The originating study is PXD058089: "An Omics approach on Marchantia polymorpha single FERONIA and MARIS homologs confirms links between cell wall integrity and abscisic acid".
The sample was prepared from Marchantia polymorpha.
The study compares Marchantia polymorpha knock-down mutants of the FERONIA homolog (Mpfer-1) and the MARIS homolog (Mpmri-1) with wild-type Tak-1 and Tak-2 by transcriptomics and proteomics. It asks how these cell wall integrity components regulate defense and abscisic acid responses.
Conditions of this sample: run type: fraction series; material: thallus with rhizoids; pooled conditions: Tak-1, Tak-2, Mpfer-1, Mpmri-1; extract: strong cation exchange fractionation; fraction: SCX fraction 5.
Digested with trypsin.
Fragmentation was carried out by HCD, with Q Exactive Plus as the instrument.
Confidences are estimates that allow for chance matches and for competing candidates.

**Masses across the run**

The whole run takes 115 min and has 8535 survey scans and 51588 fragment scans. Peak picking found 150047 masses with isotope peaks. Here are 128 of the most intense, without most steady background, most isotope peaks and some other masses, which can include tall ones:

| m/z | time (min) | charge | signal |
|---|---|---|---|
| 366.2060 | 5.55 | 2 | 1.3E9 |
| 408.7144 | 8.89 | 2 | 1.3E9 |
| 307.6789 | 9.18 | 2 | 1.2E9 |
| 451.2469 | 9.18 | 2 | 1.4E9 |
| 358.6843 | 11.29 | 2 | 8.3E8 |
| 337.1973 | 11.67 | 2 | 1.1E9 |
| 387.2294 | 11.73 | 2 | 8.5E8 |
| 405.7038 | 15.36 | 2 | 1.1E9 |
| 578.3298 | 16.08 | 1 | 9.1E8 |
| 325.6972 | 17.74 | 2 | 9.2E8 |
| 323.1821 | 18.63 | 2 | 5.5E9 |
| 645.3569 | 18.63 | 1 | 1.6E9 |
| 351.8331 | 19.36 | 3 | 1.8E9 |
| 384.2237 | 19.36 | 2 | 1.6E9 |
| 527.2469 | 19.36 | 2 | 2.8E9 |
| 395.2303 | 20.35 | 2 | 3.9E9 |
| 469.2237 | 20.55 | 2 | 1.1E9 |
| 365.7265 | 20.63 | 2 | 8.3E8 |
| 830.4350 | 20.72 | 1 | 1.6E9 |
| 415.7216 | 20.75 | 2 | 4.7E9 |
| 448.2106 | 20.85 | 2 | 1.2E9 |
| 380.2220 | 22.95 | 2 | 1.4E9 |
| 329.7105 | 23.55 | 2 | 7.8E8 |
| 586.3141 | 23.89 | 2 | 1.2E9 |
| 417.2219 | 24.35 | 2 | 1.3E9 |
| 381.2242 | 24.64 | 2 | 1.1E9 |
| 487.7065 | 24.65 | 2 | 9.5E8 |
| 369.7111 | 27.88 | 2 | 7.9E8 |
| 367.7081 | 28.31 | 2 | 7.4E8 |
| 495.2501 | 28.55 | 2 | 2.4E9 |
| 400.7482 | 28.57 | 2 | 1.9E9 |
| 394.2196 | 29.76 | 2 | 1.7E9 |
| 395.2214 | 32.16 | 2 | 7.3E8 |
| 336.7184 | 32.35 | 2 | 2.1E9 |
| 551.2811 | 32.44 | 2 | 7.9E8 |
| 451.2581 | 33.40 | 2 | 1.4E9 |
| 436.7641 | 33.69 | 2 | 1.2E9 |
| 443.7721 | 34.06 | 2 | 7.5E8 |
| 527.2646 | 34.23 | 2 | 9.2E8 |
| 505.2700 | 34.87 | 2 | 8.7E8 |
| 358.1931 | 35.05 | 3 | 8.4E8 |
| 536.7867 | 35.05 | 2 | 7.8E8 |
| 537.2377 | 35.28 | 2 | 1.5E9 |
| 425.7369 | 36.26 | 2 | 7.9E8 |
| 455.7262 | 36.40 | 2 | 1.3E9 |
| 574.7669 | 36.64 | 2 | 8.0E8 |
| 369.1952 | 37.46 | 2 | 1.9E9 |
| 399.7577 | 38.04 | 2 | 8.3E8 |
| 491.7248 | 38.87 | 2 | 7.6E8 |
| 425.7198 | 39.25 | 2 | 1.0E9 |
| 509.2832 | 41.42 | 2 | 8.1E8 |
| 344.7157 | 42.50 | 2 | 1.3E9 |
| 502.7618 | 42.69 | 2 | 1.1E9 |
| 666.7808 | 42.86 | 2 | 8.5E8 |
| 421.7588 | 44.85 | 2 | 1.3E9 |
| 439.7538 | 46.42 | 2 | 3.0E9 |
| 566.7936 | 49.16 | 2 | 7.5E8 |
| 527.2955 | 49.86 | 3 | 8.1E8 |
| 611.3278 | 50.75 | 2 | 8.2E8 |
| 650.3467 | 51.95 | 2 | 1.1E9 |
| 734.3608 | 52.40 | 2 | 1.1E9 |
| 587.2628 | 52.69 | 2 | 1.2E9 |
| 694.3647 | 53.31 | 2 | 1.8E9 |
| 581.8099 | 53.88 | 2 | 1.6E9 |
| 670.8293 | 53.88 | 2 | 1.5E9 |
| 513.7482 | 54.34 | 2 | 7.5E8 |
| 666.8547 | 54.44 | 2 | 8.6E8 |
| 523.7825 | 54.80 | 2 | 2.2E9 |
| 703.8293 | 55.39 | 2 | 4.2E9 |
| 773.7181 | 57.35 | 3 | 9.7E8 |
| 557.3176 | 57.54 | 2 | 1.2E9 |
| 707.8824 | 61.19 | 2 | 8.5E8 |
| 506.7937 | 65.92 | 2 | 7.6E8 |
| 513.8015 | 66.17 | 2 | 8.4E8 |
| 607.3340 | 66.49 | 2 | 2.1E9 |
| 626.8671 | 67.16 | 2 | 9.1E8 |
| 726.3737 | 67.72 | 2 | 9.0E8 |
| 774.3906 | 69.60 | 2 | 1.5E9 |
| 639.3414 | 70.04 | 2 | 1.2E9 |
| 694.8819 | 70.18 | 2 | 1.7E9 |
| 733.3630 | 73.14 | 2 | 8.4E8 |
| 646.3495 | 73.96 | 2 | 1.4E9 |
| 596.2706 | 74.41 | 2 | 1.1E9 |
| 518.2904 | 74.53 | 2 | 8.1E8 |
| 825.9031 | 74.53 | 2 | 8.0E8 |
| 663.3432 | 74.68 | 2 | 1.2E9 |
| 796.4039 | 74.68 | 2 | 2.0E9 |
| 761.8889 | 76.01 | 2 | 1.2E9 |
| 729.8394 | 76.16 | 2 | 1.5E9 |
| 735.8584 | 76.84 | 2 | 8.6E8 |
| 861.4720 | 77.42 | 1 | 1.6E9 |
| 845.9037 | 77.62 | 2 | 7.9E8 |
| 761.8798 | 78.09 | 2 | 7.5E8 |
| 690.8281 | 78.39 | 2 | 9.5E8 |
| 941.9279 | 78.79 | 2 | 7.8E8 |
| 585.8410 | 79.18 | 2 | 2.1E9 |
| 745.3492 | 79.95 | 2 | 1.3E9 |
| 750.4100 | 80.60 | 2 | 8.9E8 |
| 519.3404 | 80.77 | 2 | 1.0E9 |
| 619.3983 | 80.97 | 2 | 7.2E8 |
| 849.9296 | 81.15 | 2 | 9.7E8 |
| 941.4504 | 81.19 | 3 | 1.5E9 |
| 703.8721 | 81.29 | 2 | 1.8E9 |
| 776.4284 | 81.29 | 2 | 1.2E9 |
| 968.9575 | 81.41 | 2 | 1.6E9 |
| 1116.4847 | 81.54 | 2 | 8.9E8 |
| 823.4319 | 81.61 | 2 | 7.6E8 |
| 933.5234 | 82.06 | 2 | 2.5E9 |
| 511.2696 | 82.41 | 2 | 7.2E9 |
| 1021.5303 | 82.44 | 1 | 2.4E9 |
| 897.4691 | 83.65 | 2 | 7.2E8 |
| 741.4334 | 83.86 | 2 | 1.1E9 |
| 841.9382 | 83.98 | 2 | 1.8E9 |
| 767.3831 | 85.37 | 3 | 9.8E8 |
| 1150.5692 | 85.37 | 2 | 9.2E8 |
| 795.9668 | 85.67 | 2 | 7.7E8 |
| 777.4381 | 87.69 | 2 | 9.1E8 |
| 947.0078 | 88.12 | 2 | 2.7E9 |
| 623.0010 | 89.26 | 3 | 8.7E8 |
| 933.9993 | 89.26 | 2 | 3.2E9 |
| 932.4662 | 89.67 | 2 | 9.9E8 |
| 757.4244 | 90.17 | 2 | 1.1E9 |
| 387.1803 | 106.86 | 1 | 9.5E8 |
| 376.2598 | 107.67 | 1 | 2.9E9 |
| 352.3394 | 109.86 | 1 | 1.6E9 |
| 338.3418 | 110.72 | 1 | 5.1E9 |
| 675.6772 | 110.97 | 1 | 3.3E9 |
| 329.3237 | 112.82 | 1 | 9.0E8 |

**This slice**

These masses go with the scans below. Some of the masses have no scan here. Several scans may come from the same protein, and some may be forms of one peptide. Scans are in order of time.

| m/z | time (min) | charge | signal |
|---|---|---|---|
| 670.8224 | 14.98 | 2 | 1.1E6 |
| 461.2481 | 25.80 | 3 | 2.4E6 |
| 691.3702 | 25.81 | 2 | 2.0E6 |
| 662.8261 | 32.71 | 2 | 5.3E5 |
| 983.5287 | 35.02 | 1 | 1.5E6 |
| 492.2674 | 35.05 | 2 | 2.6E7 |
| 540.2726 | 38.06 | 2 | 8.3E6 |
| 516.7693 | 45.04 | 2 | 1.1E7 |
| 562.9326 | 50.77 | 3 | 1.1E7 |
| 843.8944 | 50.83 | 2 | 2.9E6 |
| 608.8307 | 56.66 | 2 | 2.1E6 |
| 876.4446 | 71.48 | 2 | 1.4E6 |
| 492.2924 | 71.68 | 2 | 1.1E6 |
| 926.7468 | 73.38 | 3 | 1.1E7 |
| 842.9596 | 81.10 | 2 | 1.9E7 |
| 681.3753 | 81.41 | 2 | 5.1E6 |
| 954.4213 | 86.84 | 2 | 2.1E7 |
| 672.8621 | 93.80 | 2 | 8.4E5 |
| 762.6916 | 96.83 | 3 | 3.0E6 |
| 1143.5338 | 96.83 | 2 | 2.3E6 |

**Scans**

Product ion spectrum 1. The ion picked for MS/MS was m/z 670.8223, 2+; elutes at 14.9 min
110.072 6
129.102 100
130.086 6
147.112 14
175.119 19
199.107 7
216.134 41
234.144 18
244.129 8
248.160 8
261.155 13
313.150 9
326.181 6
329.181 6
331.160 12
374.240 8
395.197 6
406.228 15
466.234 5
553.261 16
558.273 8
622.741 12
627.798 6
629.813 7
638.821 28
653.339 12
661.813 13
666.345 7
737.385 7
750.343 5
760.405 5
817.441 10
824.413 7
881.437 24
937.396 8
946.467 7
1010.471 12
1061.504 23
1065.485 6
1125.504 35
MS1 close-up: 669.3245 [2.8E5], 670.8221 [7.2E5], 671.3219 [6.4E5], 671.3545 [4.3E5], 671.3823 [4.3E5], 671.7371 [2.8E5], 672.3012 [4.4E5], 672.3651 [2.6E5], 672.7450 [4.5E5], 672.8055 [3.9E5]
Fragment assignments: 147.112 y1; 248.160 y2; 395.197 y3; 466.234 y4; 553.261 y5; 666.345 y6; 737.385 y7; 824.413 y8; 881.437 y9; 1010.471 y10; 1125.504 y11; 216.134 b2; 331.160 b3; 129.102 y1-H2O; 130.086 y1-NH3; 817.441 y9-CH4SO; 1061.504 y11-CH4SO; 199.107 b2-NH3; 313.150 b3-H2O; 638.821 precursor-CH4SO^2; 661.813 precursor-H2O^2; 244.129 int(KD); 329.181 int(GSAL)
Candidate: SKDEGSALSAM[Oxidation]TK
Confidence: almost certain

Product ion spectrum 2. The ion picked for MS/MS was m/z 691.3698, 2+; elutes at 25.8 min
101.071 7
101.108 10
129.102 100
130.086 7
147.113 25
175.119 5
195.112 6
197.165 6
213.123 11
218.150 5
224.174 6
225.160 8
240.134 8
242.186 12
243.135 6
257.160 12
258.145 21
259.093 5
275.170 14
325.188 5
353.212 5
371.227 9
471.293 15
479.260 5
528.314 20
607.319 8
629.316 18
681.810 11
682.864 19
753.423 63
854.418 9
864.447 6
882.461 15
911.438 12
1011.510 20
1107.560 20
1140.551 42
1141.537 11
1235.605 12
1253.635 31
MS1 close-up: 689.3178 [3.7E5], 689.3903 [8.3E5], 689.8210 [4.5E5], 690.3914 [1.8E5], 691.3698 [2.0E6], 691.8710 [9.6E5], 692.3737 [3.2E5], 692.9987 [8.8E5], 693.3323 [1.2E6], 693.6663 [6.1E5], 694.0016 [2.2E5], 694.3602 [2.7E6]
Fragment assignments: 147.113 y1; 275.170 y2; 471.293 y4; 528.314 y5; 753.423 y7; 882.461 y8; 1011.510 y9; 1140.551 y10; 1253.635 y11; 242.186 b2; 371.227 b3; 629.316 b5; 854.418 b7; 911.438 b8; 1107.560 b10; 1235.605 b11; 129.102 y1-H2O; 130.086 y1-NH3; 257.160 y2-H2O; 258.145 y2-NH3; 864.447 y8-H2O; 224.174 b2-H2O; 225.160 b2-NH3; 353.212 b3-H2O; 101.108 a1; 682.864 precursor-NH3^2; 243.135 int(LE); 259.093 int(EE); 325.188 int(PVQ); 479.260 int(PQGPV); 607.319 int(PQGPVQ); 101.071 imm. Q
Candidate: KLEEEPQGPVQK
Confidence: almost certain

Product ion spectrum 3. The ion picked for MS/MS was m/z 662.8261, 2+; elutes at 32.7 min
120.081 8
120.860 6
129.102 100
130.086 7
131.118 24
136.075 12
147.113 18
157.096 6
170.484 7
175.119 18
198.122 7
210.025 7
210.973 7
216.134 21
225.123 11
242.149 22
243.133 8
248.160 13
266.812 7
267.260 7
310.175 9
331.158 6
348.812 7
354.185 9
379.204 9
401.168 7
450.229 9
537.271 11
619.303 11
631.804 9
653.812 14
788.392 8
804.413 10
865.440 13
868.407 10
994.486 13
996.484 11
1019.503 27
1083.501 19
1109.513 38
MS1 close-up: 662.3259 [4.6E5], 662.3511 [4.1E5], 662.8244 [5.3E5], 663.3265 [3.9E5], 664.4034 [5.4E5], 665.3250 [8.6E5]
Against scan 1, the neutral mass is about 15.99 Da lighter. Recurring here: scan 1's b2, b3, y1 and y2. Moved by the same mass: that scan's y3 to 379.204, y5 to 537.271, y9 to 865.440, y10 to 994.486, y11 to 1109.513.
Fragment assignments: 147.113 y1; 248.160 y2; 379.204 y3; 450.229 y4; 537.271 y5; 865.440 y9; 994.486 y10; 1109.513 y11; 619.303 y12^2; 216.134 b2; 331.158 b3; 788.392 b8; 129.102 y1-H2O; 130.086 y1-NH3; 198.122 b2-H2O; 653.812 precursor-H2O^2
Candidate: SKDEGSALSAMTK
Confidence: almost certain

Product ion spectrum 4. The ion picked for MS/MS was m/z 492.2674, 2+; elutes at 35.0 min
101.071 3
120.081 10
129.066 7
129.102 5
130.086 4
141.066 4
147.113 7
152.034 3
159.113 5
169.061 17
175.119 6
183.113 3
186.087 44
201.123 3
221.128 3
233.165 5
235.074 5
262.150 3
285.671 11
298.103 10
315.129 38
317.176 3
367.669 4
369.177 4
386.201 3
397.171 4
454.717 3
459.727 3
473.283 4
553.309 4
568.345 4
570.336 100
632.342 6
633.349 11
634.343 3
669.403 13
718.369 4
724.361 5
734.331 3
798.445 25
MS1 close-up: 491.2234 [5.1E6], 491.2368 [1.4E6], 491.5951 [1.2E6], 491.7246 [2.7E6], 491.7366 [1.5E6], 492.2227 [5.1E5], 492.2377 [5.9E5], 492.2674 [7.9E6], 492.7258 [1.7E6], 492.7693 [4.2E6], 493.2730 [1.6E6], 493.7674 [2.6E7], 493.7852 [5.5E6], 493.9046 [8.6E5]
Fragment assignments: 175.119 y1; 473.283 y5; 570.336 y6; 285.671 y6^2; 669.403 y7; 798.445 y8; 186.087 b2; 315.129 b3; 553.309 y6-NH3; 169.061 b2-NH3; 298.103 b3-NH3; 397.171 b4-NH3; 129.066 int(GA); 101.071 imm. Q
Candidate: GQEVPGAGLR
Confidence: almost certain

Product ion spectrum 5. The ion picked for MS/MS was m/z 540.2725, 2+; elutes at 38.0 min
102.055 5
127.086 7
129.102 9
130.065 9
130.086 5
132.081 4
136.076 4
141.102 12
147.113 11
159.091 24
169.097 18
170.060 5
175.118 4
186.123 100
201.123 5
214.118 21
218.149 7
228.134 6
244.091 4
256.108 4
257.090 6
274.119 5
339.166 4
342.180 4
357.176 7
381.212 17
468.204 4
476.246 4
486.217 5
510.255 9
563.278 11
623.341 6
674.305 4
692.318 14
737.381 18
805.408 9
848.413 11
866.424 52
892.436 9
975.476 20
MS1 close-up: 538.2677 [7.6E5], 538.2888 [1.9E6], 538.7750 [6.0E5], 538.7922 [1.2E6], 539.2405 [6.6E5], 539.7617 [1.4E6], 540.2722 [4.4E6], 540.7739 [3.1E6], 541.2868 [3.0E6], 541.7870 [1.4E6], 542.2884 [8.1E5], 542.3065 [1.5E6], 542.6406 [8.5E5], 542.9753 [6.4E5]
Fragment assignments: 147.113 y1; 218.149 y2; 381.212 y3; 510.255 y4; 623.341 y5; 737.381 y6; 866.424 y7; 214.118 b2; 129.102 y1-H2O; 130.086 y1-NH3; 201.123 y2-NH3; 848.413 y7-H2O; 186.123 a2; 228.134 int(NL); 244.091 int(EN); 339.166 int(ENL-H2O); 357.176 int(ENL); 486.217 int(ENLE); 102.055 imm. E; 136.076 imm. Y
Candidate: NVENLEYAK
Confidence: almost certain
Likely interfering peptide: WSIESGGQSK, charge 2, m/z 539.76; its peaks: 274.119 b2; 476.246 y5; 563.278 y6; 692.318 y7; 805.408 y8; 892.436 y9

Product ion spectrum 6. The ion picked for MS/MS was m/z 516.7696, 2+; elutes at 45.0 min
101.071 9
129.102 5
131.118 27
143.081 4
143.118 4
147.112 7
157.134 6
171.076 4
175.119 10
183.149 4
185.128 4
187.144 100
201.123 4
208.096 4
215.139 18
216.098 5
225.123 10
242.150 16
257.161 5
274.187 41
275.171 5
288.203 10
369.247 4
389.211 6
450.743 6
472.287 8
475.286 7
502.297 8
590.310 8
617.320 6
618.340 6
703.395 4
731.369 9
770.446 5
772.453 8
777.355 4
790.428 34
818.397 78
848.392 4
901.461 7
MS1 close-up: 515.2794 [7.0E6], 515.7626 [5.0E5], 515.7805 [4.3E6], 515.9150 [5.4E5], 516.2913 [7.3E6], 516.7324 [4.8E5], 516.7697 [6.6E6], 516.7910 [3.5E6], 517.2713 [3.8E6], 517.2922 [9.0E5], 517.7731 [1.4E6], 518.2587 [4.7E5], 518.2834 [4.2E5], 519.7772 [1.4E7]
Fragment assignments: 175.119 y1; 274.187 y2; 389.211 y3; 502.297 y4; 617.320 y5; 731.369 y6; 818.397 y7; 215.139 b2; 257.161 y2-NH3; 187.144 a2; 201.123 int(LS)
Candidate: TLSNDLDVR
Confidence: almost certain
Likely interfering peptide: LQSLDSLQK, charge 2, m/z 516.29; its peaks: 147.112 y1; 242.150 b2; 275.171 y2; 475.286 y4; 590.310 y5; 703.395 y6; 790.428 y7

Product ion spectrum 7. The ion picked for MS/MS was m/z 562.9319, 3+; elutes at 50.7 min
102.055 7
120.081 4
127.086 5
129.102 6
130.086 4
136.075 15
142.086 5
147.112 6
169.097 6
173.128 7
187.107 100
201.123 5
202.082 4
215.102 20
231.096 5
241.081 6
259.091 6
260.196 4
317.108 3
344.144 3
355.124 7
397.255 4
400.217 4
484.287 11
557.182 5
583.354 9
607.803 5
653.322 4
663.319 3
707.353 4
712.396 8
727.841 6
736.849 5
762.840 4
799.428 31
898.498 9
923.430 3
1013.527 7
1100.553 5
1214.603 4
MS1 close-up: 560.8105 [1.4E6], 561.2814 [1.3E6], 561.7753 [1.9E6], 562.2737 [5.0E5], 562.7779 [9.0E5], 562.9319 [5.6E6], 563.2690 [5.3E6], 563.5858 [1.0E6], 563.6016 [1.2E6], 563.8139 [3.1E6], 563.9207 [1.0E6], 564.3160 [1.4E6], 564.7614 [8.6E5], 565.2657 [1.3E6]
Fragment assignments: 147.112 y1; 260.196 y2; 397.255 y3; 484.287 y4; 583.354 y5; 712.396 y6; 799.428 y7; 400.217 y7^2; 898.498 y8; 1013.527 y9; 1100.553 y10; 1214.603 y11; 607.803 y11^2; 736.849 y13^2; 215.102 b2; 344.144 b3; 129.102 y1-H2O; 130.086 y1-NH3; 663.319 y12-H2O^2; 727.841 y13-H2O^2; 187.107 a2; 202.082 int(NS); 231.096 int(EE-CO); 241.081 int(EE-H2O); 259.091 int(EE); 317.108 int(NSD); 102.055 imm. E
Candidate: DVEENSDVSEVSHLK
Confidence: almost certain

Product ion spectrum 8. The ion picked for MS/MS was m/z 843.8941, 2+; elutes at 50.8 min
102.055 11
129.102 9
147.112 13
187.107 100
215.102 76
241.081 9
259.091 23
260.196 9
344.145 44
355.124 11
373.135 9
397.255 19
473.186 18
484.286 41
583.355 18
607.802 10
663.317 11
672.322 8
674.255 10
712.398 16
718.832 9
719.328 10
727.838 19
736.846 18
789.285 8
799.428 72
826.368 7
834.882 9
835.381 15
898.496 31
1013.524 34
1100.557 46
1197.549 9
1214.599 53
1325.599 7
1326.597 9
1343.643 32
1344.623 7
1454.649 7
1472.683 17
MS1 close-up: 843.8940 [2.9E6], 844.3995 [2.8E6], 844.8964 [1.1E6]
Same neutral mass as scan 7, at another charge and at about the same time. Recurring here: that scan's y6, y7, y8, y9, y10, y11, y11^2 and y13^2.
Fragment assignments: 147.112 y1; 260.196 y2; 397.255 y3; 484.286 y4; 583.355 y5; 712.398 y6; 799.428 y7; 898.496 y8; 1013.524 y9; 1100.557 y10; 1214.599 y11; 607.802 y11^2; 1343.643 y12; 672.322 y12^2; 1472.683 y13; 736.846 y13^2; 215.102 b2; 344.145 b3; 473.186 b4; 674.255 b6; 789.285 b7; 129.102 y1-H2O; 663.317 y12-H2O^2; 727.838 y13-H2O^2; 187.107 a2; 834.882 precursor-H2O^2; 835.381 precursor-NH3^2; 241.081 int(EE-H2O); 259.091 int(EE); 355.124 int(EEN-H2O); 373.135 int(EEN); 102.055 imm. E
Candidate: DVEENSDVSEVSHLK
Confidence: almost certain

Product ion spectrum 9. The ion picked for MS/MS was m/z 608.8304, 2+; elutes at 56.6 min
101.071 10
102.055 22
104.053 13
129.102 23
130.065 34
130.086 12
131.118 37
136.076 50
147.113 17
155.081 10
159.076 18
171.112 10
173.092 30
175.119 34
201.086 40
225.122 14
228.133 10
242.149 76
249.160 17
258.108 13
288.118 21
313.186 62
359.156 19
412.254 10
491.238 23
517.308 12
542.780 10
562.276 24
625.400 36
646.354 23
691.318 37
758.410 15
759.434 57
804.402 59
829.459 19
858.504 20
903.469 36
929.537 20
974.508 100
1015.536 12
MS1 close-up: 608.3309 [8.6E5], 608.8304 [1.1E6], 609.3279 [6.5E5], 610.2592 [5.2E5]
Fragment assignments: 175.119 y1; 491.238 y4; 562.276 y5; 691.318 y6; 804.402 y7; 903.469 y8; 974.508 y9; 242.149 b2; 313.186 b3; 412.254 b4; 542.780 y10-H2O^2; 225.122 b2-NH3; 171.112 int(AV); 173.092 int(EA-CO); 201.086 int(EA); 228.133 int(AGV); 258.108 int(EAG); 101.071 imm. Q; 102.055 imm. E
Candidate: IQAVIEAGVC[Carbamidomethyl]R at M+1
Confidence: highly likely

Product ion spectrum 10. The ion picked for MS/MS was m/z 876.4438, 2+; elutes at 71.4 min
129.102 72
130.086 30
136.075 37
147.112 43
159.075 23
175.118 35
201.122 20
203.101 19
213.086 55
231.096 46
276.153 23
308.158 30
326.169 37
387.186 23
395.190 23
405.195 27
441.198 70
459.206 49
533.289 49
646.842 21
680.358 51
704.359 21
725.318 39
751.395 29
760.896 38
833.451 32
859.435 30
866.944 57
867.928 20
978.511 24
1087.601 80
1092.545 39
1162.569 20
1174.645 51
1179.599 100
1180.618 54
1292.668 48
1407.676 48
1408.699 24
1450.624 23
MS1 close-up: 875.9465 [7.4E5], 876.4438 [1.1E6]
Fragment assignments: 147.112 y1; 276.153 y2; 405.195 y3; 533.289 y4; 680.358 y5; 751.395 y6; 978.511 y8; 1179.599 y10; 1292.668 y11; 646.842 y11^2; 704.359 y12^2; 760.896 y13^2; 231.096 b2; 459.206 b4; 129.102 y1-H2O; 130.086 y1-NH3; 387.186 y3-H2O; 1162.569 y10-NH3; 213.086 b2-H2O; 326.169 b3-H2O; 441.198 b4-H2O; 203.101 a2; 866.944 precursor-H2O^2; 201.122 int(LS)
Candidate: ETLDLSNNLAFKEEK at M+1
Confidence: highly likely

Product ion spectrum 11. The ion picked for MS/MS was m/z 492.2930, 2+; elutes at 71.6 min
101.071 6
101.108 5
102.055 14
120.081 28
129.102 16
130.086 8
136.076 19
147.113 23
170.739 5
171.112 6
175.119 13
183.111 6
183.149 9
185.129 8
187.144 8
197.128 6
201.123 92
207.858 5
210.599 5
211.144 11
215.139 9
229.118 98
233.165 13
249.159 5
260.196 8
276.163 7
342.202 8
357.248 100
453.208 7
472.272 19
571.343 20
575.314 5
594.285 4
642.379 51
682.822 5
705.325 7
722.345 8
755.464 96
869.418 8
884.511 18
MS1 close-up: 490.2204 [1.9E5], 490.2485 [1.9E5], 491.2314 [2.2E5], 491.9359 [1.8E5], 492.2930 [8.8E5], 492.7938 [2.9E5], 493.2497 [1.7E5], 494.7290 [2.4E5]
Fragment assignments: 147.113 y1; 260.196 y2; 357.248 y3; 472.272 y4; 571.343 y5; 642.379 y6; 755.464 y7; 884.511 y8; 229.118 b2; 342.202 b3; 129.102 y1-H2O; 130.086 y1-NH3; 201.123 a2; 171.112 int(AV); 183.149 int(PL-CO); 185.129 int(LA); 211.144 int(PL); 101.108 imm. K; 102.055 imm. E
Candidate: VELAVDPLK
Confidence: almost certain

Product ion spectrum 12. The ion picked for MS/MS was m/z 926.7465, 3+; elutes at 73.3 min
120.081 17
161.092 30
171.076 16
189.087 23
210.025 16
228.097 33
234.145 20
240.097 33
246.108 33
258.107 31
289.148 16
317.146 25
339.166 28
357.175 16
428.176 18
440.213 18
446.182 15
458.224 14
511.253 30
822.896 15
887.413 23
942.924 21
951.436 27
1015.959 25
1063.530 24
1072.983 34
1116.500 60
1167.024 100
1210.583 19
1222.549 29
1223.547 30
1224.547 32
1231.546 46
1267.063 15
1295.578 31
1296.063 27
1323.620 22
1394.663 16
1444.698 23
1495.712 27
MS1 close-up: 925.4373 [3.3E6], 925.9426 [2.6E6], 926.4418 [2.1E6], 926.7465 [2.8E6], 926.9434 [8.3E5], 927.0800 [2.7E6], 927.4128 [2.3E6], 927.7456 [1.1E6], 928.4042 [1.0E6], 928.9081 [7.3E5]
Fragment assignments: 234.145 y2; 1063.530 y9; 1210.583 y10; 1444.698 y12; 822.896 y14^2; 887.413 y15^2; 951.436 y16^2; 1015.959 y17^2; 1072.983 y18^2; 1116.500 y19^2; 1167.024 y20^2; 1231.546 y21^2; 1267.063 y22^2; 1295.578 y23^2; 189.087 b2; 246.108 b3; 317.146 b4; 942.924 y16-NH3^2; 1222.549 y21-H2O^2; 171.076 b2-H2O; 228.097 b3-H2O; 428.176 b5-H2O; 161.092 a2; 240.097 int(EQ-H2O); 258.107 int(EQ); 357.175 int(DLQ); 120.081 imm. F
Candidate: TSGAETSNEQEEASFFDLQKDETSK
Confidence: almost certain

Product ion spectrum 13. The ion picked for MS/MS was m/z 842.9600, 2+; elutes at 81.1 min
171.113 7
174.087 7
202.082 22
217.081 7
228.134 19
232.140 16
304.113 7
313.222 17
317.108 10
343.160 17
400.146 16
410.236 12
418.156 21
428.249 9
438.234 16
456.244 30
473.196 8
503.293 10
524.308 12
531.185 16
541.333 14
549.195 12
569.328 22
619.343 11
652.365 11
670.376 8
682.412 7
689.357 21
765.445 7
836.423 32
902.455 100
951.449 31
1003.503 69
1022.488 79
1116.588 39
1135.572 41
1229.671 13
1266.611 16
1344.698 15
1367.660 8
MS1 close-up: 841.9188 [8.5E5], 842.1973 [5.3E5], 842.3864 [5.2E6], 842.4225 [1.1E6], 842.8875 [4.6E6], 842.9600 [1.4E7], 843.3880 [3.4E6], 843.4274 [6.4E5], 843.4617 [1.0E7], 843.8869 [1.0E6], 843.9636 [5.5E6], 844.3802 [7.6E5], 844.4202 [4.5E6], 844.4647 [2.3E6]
Fragment assignments: 619.343 y6; 902.455 y9; 1003.503 y10; 1116.588 y11; 1229.671 y12; 1344.698 y13; 171.113 b2; 228.134 b3; 456.244 b5; 569.328 b6; 682.412 b7; 438.234 b5-H2O; 765.445 b8-H2O; 428.249 a5; 541.333 a6; 217.081 int(DT); 343.160 int(GGLD)
Candidate: LGGLDLLTPADTQATAK
Confidence: almost certain
Likely interfering peptide: NSDTMIADFGESAIGR, charge 2, m/z 842.39; its peaks: 202.082 b2; 232.140 y2; 317.108 b3; 418.156 b4; 503.293 y5; 549.195 b5; 689.357 y7; 836.423 y8; 951.449 y9; 1022.488 y10; 1135.572 y11; 1266.611 y12; 1367.660 y13

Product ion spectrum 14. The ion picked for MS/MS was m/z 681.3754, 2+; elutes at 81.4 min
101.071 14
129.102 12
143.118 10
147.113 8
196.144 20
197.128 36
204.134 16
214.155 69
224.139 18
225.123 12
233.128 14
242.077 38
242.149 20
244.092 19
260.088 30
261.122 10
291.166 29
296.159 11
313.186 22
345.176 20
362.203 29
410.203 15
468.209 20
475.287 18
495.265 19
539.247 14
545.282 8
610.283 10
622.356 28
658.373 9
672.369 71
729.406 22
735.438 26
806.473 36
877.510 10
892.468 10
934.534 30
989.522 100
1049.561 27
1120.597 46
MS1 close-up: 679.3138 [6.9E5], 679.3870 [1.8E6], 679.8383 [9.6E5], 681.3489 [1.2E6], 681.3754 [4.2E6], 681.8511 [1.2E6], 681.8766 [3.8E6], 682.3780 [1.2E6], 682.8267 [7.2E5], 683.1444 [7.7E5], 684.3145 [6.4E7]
Fragment assignments: 147.113 y1; 204.134 y2; 291.166 y3; 362.203 y4; 475.287 y5; 622.356 y6; 735.438 y7; 806.473 y8; 877.510 y9; 934.534 y10; 1049.561 y11; 1120.597 y12; 242.149 b2; 313.186 b3; 129.102 y1-H2O; 345.176 y4-NH3; 224.139 b2-H2O; 225.123 b2-NH3; 296.159 b3-NH3; 410.203 b4-H2O; 468.209 b5-NH3; 539.247 b6-NH3; 610.283 b7-NH3; 101.071 a1; 214.155 a2; 672.369 precursor-H2O^2; 244.092 int(ADG)
Candidate: QLADGAALFLASGK
Confidence: almost certain

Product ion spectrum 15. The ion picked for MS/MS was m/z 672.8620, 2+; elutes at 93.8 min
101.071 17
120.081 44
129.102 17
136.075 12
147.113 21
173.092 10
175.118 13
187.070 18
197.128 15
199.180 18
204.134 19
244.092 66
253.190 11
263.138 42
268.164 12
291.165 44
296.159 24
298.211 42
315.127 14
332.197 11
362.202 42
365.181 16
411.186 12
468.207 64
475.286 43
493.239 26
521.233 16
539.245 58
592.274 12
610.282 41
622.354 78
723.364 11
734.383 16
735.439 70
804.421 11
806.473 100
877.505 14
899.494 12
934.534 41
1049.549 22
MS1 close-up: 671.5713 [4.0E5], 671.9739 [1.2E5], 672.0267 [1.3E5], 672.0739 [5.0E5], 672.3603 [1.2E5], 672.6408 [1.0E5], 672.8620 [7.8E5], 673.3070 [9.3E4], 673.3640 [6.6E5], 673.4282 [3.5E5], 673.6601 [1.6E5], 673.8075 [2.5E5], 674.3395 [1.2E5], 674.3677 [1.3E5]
Compared with scan 14, this peptide measures about 17.03 Da lighter. Recurring here: scan 14's y3, y4, y5, y6, y7, y8, y9 and y10. Moved by the same mass: that scan's b3 to 296.159.
Fragment assignments: 147.113 y1; 204.134 y2; 291.165 y3; 362.202 y4; 475.286 y5; 622.354 y6; 735.439 y7; 806.473 y8; 877.505 y9; 934.534 y10; 296.159 b3; 411.186 b4; 468.207 b5; 539.245 b6; 610.282 b7; 723.364 b8; 129.102 y1-H2O; 521.233 b6-H2O; 592.274 b7-H2O; 197.128 a2; 268.164 a3; 187.070 int(AD); 244.092 int(ADG); 315.127 int(ADGA); 332.197 int(ALF); 101.071 imm. Q; 120.081 imm. F
Candidate: [Gln->pyro-Glu]-QLADGAALFLASGK
Confidence: almost certain

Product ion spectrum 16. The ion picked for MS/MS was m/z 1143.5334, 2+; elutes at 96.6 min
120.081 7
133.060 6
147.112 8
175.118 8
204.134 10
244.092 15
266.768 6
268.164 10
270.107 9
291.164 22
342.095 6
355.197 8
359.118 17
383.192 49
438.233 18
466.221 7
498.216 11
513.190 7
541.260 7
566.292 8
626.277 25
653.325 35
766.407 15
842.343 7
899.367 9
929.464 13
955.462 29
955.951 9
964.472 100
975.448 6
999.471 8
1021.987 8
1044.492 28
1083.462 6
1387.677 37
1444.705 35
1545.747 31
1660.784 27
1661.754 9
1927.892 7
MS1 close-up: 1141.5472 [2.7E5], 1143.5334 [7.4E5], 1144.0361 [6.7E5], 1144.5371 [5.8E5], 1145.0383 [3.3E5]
Fragment assignments: 147.112 y1; 204.134 y2; 291.164 y3; 438.233 y4; 566.292 y5; 653.325 y6; 766.407 y7; 929.464 y8; 1044.492 y9; 1387.677 y12; 1444.705 y13; 1545.747 y14; 1660.784 y15; 964.472 y18^2; 1021.987 y19^2; 244.092 b2; 359.118 b3; 513.190 b5; 626.277 b6; 842.343 b8; 899.367 b9; 955.462 y18-H2O^2; 955.951 y18-NH3^2; 342.095 b3-NH3; 268.164 int(PGL); 270.107 int(DPG); 383.192 int(DPGL); 541.260 int(PGLDTG); 120.081 imm. F
Candidate: DQDPGLDTGPFVDYLSQFSGK
Confidence: almost certain

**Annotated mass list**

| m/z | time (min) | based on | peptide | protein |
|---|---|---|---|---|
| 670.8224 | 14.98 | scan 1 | SKDEGSALSAM[Oxidation]TK | SUMO-activating enzyme subunit (A0A176WH66) |
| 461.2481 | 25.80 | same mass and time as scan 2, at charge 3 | KLEEEPQGPVQK | SUMO-activating enzyme subunit (A0A176WH66) |
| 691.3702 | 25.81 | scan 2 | KLEEEPQGPVQK | SUMO-activating enzyme subunit (A0A176WH66) |
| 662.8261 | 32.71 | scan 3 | SKDEGSALSAMTK | SUMO-activating enzyme subunit (A0A176WH66) |
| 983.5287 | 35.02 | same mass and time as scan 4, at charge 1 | GQEVPGAGLR | RING-type domain-containing protein (A0A176VLC9) |
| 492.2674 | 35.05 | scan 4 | GQEVPGAGLR | RING-type domain-containing protein (A0A176VLC9) |
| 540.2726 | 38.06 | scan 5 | NVENLEYAK | RING-type domain-containing protein (A0A176VLC9) |
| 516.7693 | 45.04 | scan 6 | TLSNDLDVR | SUMO-activating enzyme subunit (A0A176WH66) |
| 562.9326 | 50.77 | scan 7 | DVEENSDVSEVSHLK | RING-type domain-containing protein (A0A176VLC9) |
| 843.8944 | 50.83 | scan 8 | DVEENSDVSEVSHLK | RING-type domain-containing protein (A0A176VLC9) |
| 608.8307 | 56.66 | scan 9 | IQAVIEAGVC[Carbamidomethyl]R at M+1 | Importin subunit alpha (A0A176VIB3) |
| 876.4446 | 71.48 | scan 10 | ETLDLSNNLAFKEEK at M+1 | RING-type domain-containing protein (A0A176VLC9) |
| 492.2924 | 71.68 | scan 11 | VELAVDPLK | PHD-type domain-containing protein (A0AAF6AQ90) |
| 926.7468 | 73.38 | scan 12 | TSGAETSNEQEEASFFDLQKDETSK | SUMO-activating enzyme subunit (A0A176WH66) |
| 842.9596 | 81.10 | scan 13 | LGGLDLLTPADTQATAK | SUMO-activating enzyme subunit (A0A176WH66) |
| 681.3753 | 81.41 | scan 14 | QLADGAALFLASGK | RING-type domain-containing protein (A0A176VLC9) |
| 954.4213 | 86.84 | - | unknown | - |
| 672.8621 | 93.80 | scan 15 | [Gln->pyro-Glu]-QLADGAALFLASGK | RING-type domain-containing protein (A0A176VLC9) |
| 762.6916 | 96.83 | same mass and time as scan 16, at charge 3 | DQDPGLDTGPFVDYLSQFSGK | RING-type domain-containing protein (A0A176VLC9) |
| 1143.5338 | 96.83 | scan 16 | DQDPGLDTGPFVDYLSQFSGK | RING-type domain-containing protein (A0A176VLC9) |

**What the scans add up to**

- Scans 1, 2, 3, 6, 12 and 13: 5 peptides of SUMO-activating enzyme subunit (AXG93_3384s1190, A0A176WH66). These scans cover residues 197-230, 291-303, 551-567 and 600-611 of its 615 residues.
- Scans 4, 5, 7, 8, 10, 14, 15 and 16: 6 peptides of RING-type domain-containing protein (AXG93_2550s1060, A0A176VLC9). These scans cover residues 134-154, 204-227, 324-338, 395-409 and 483-491 of its 899 residues.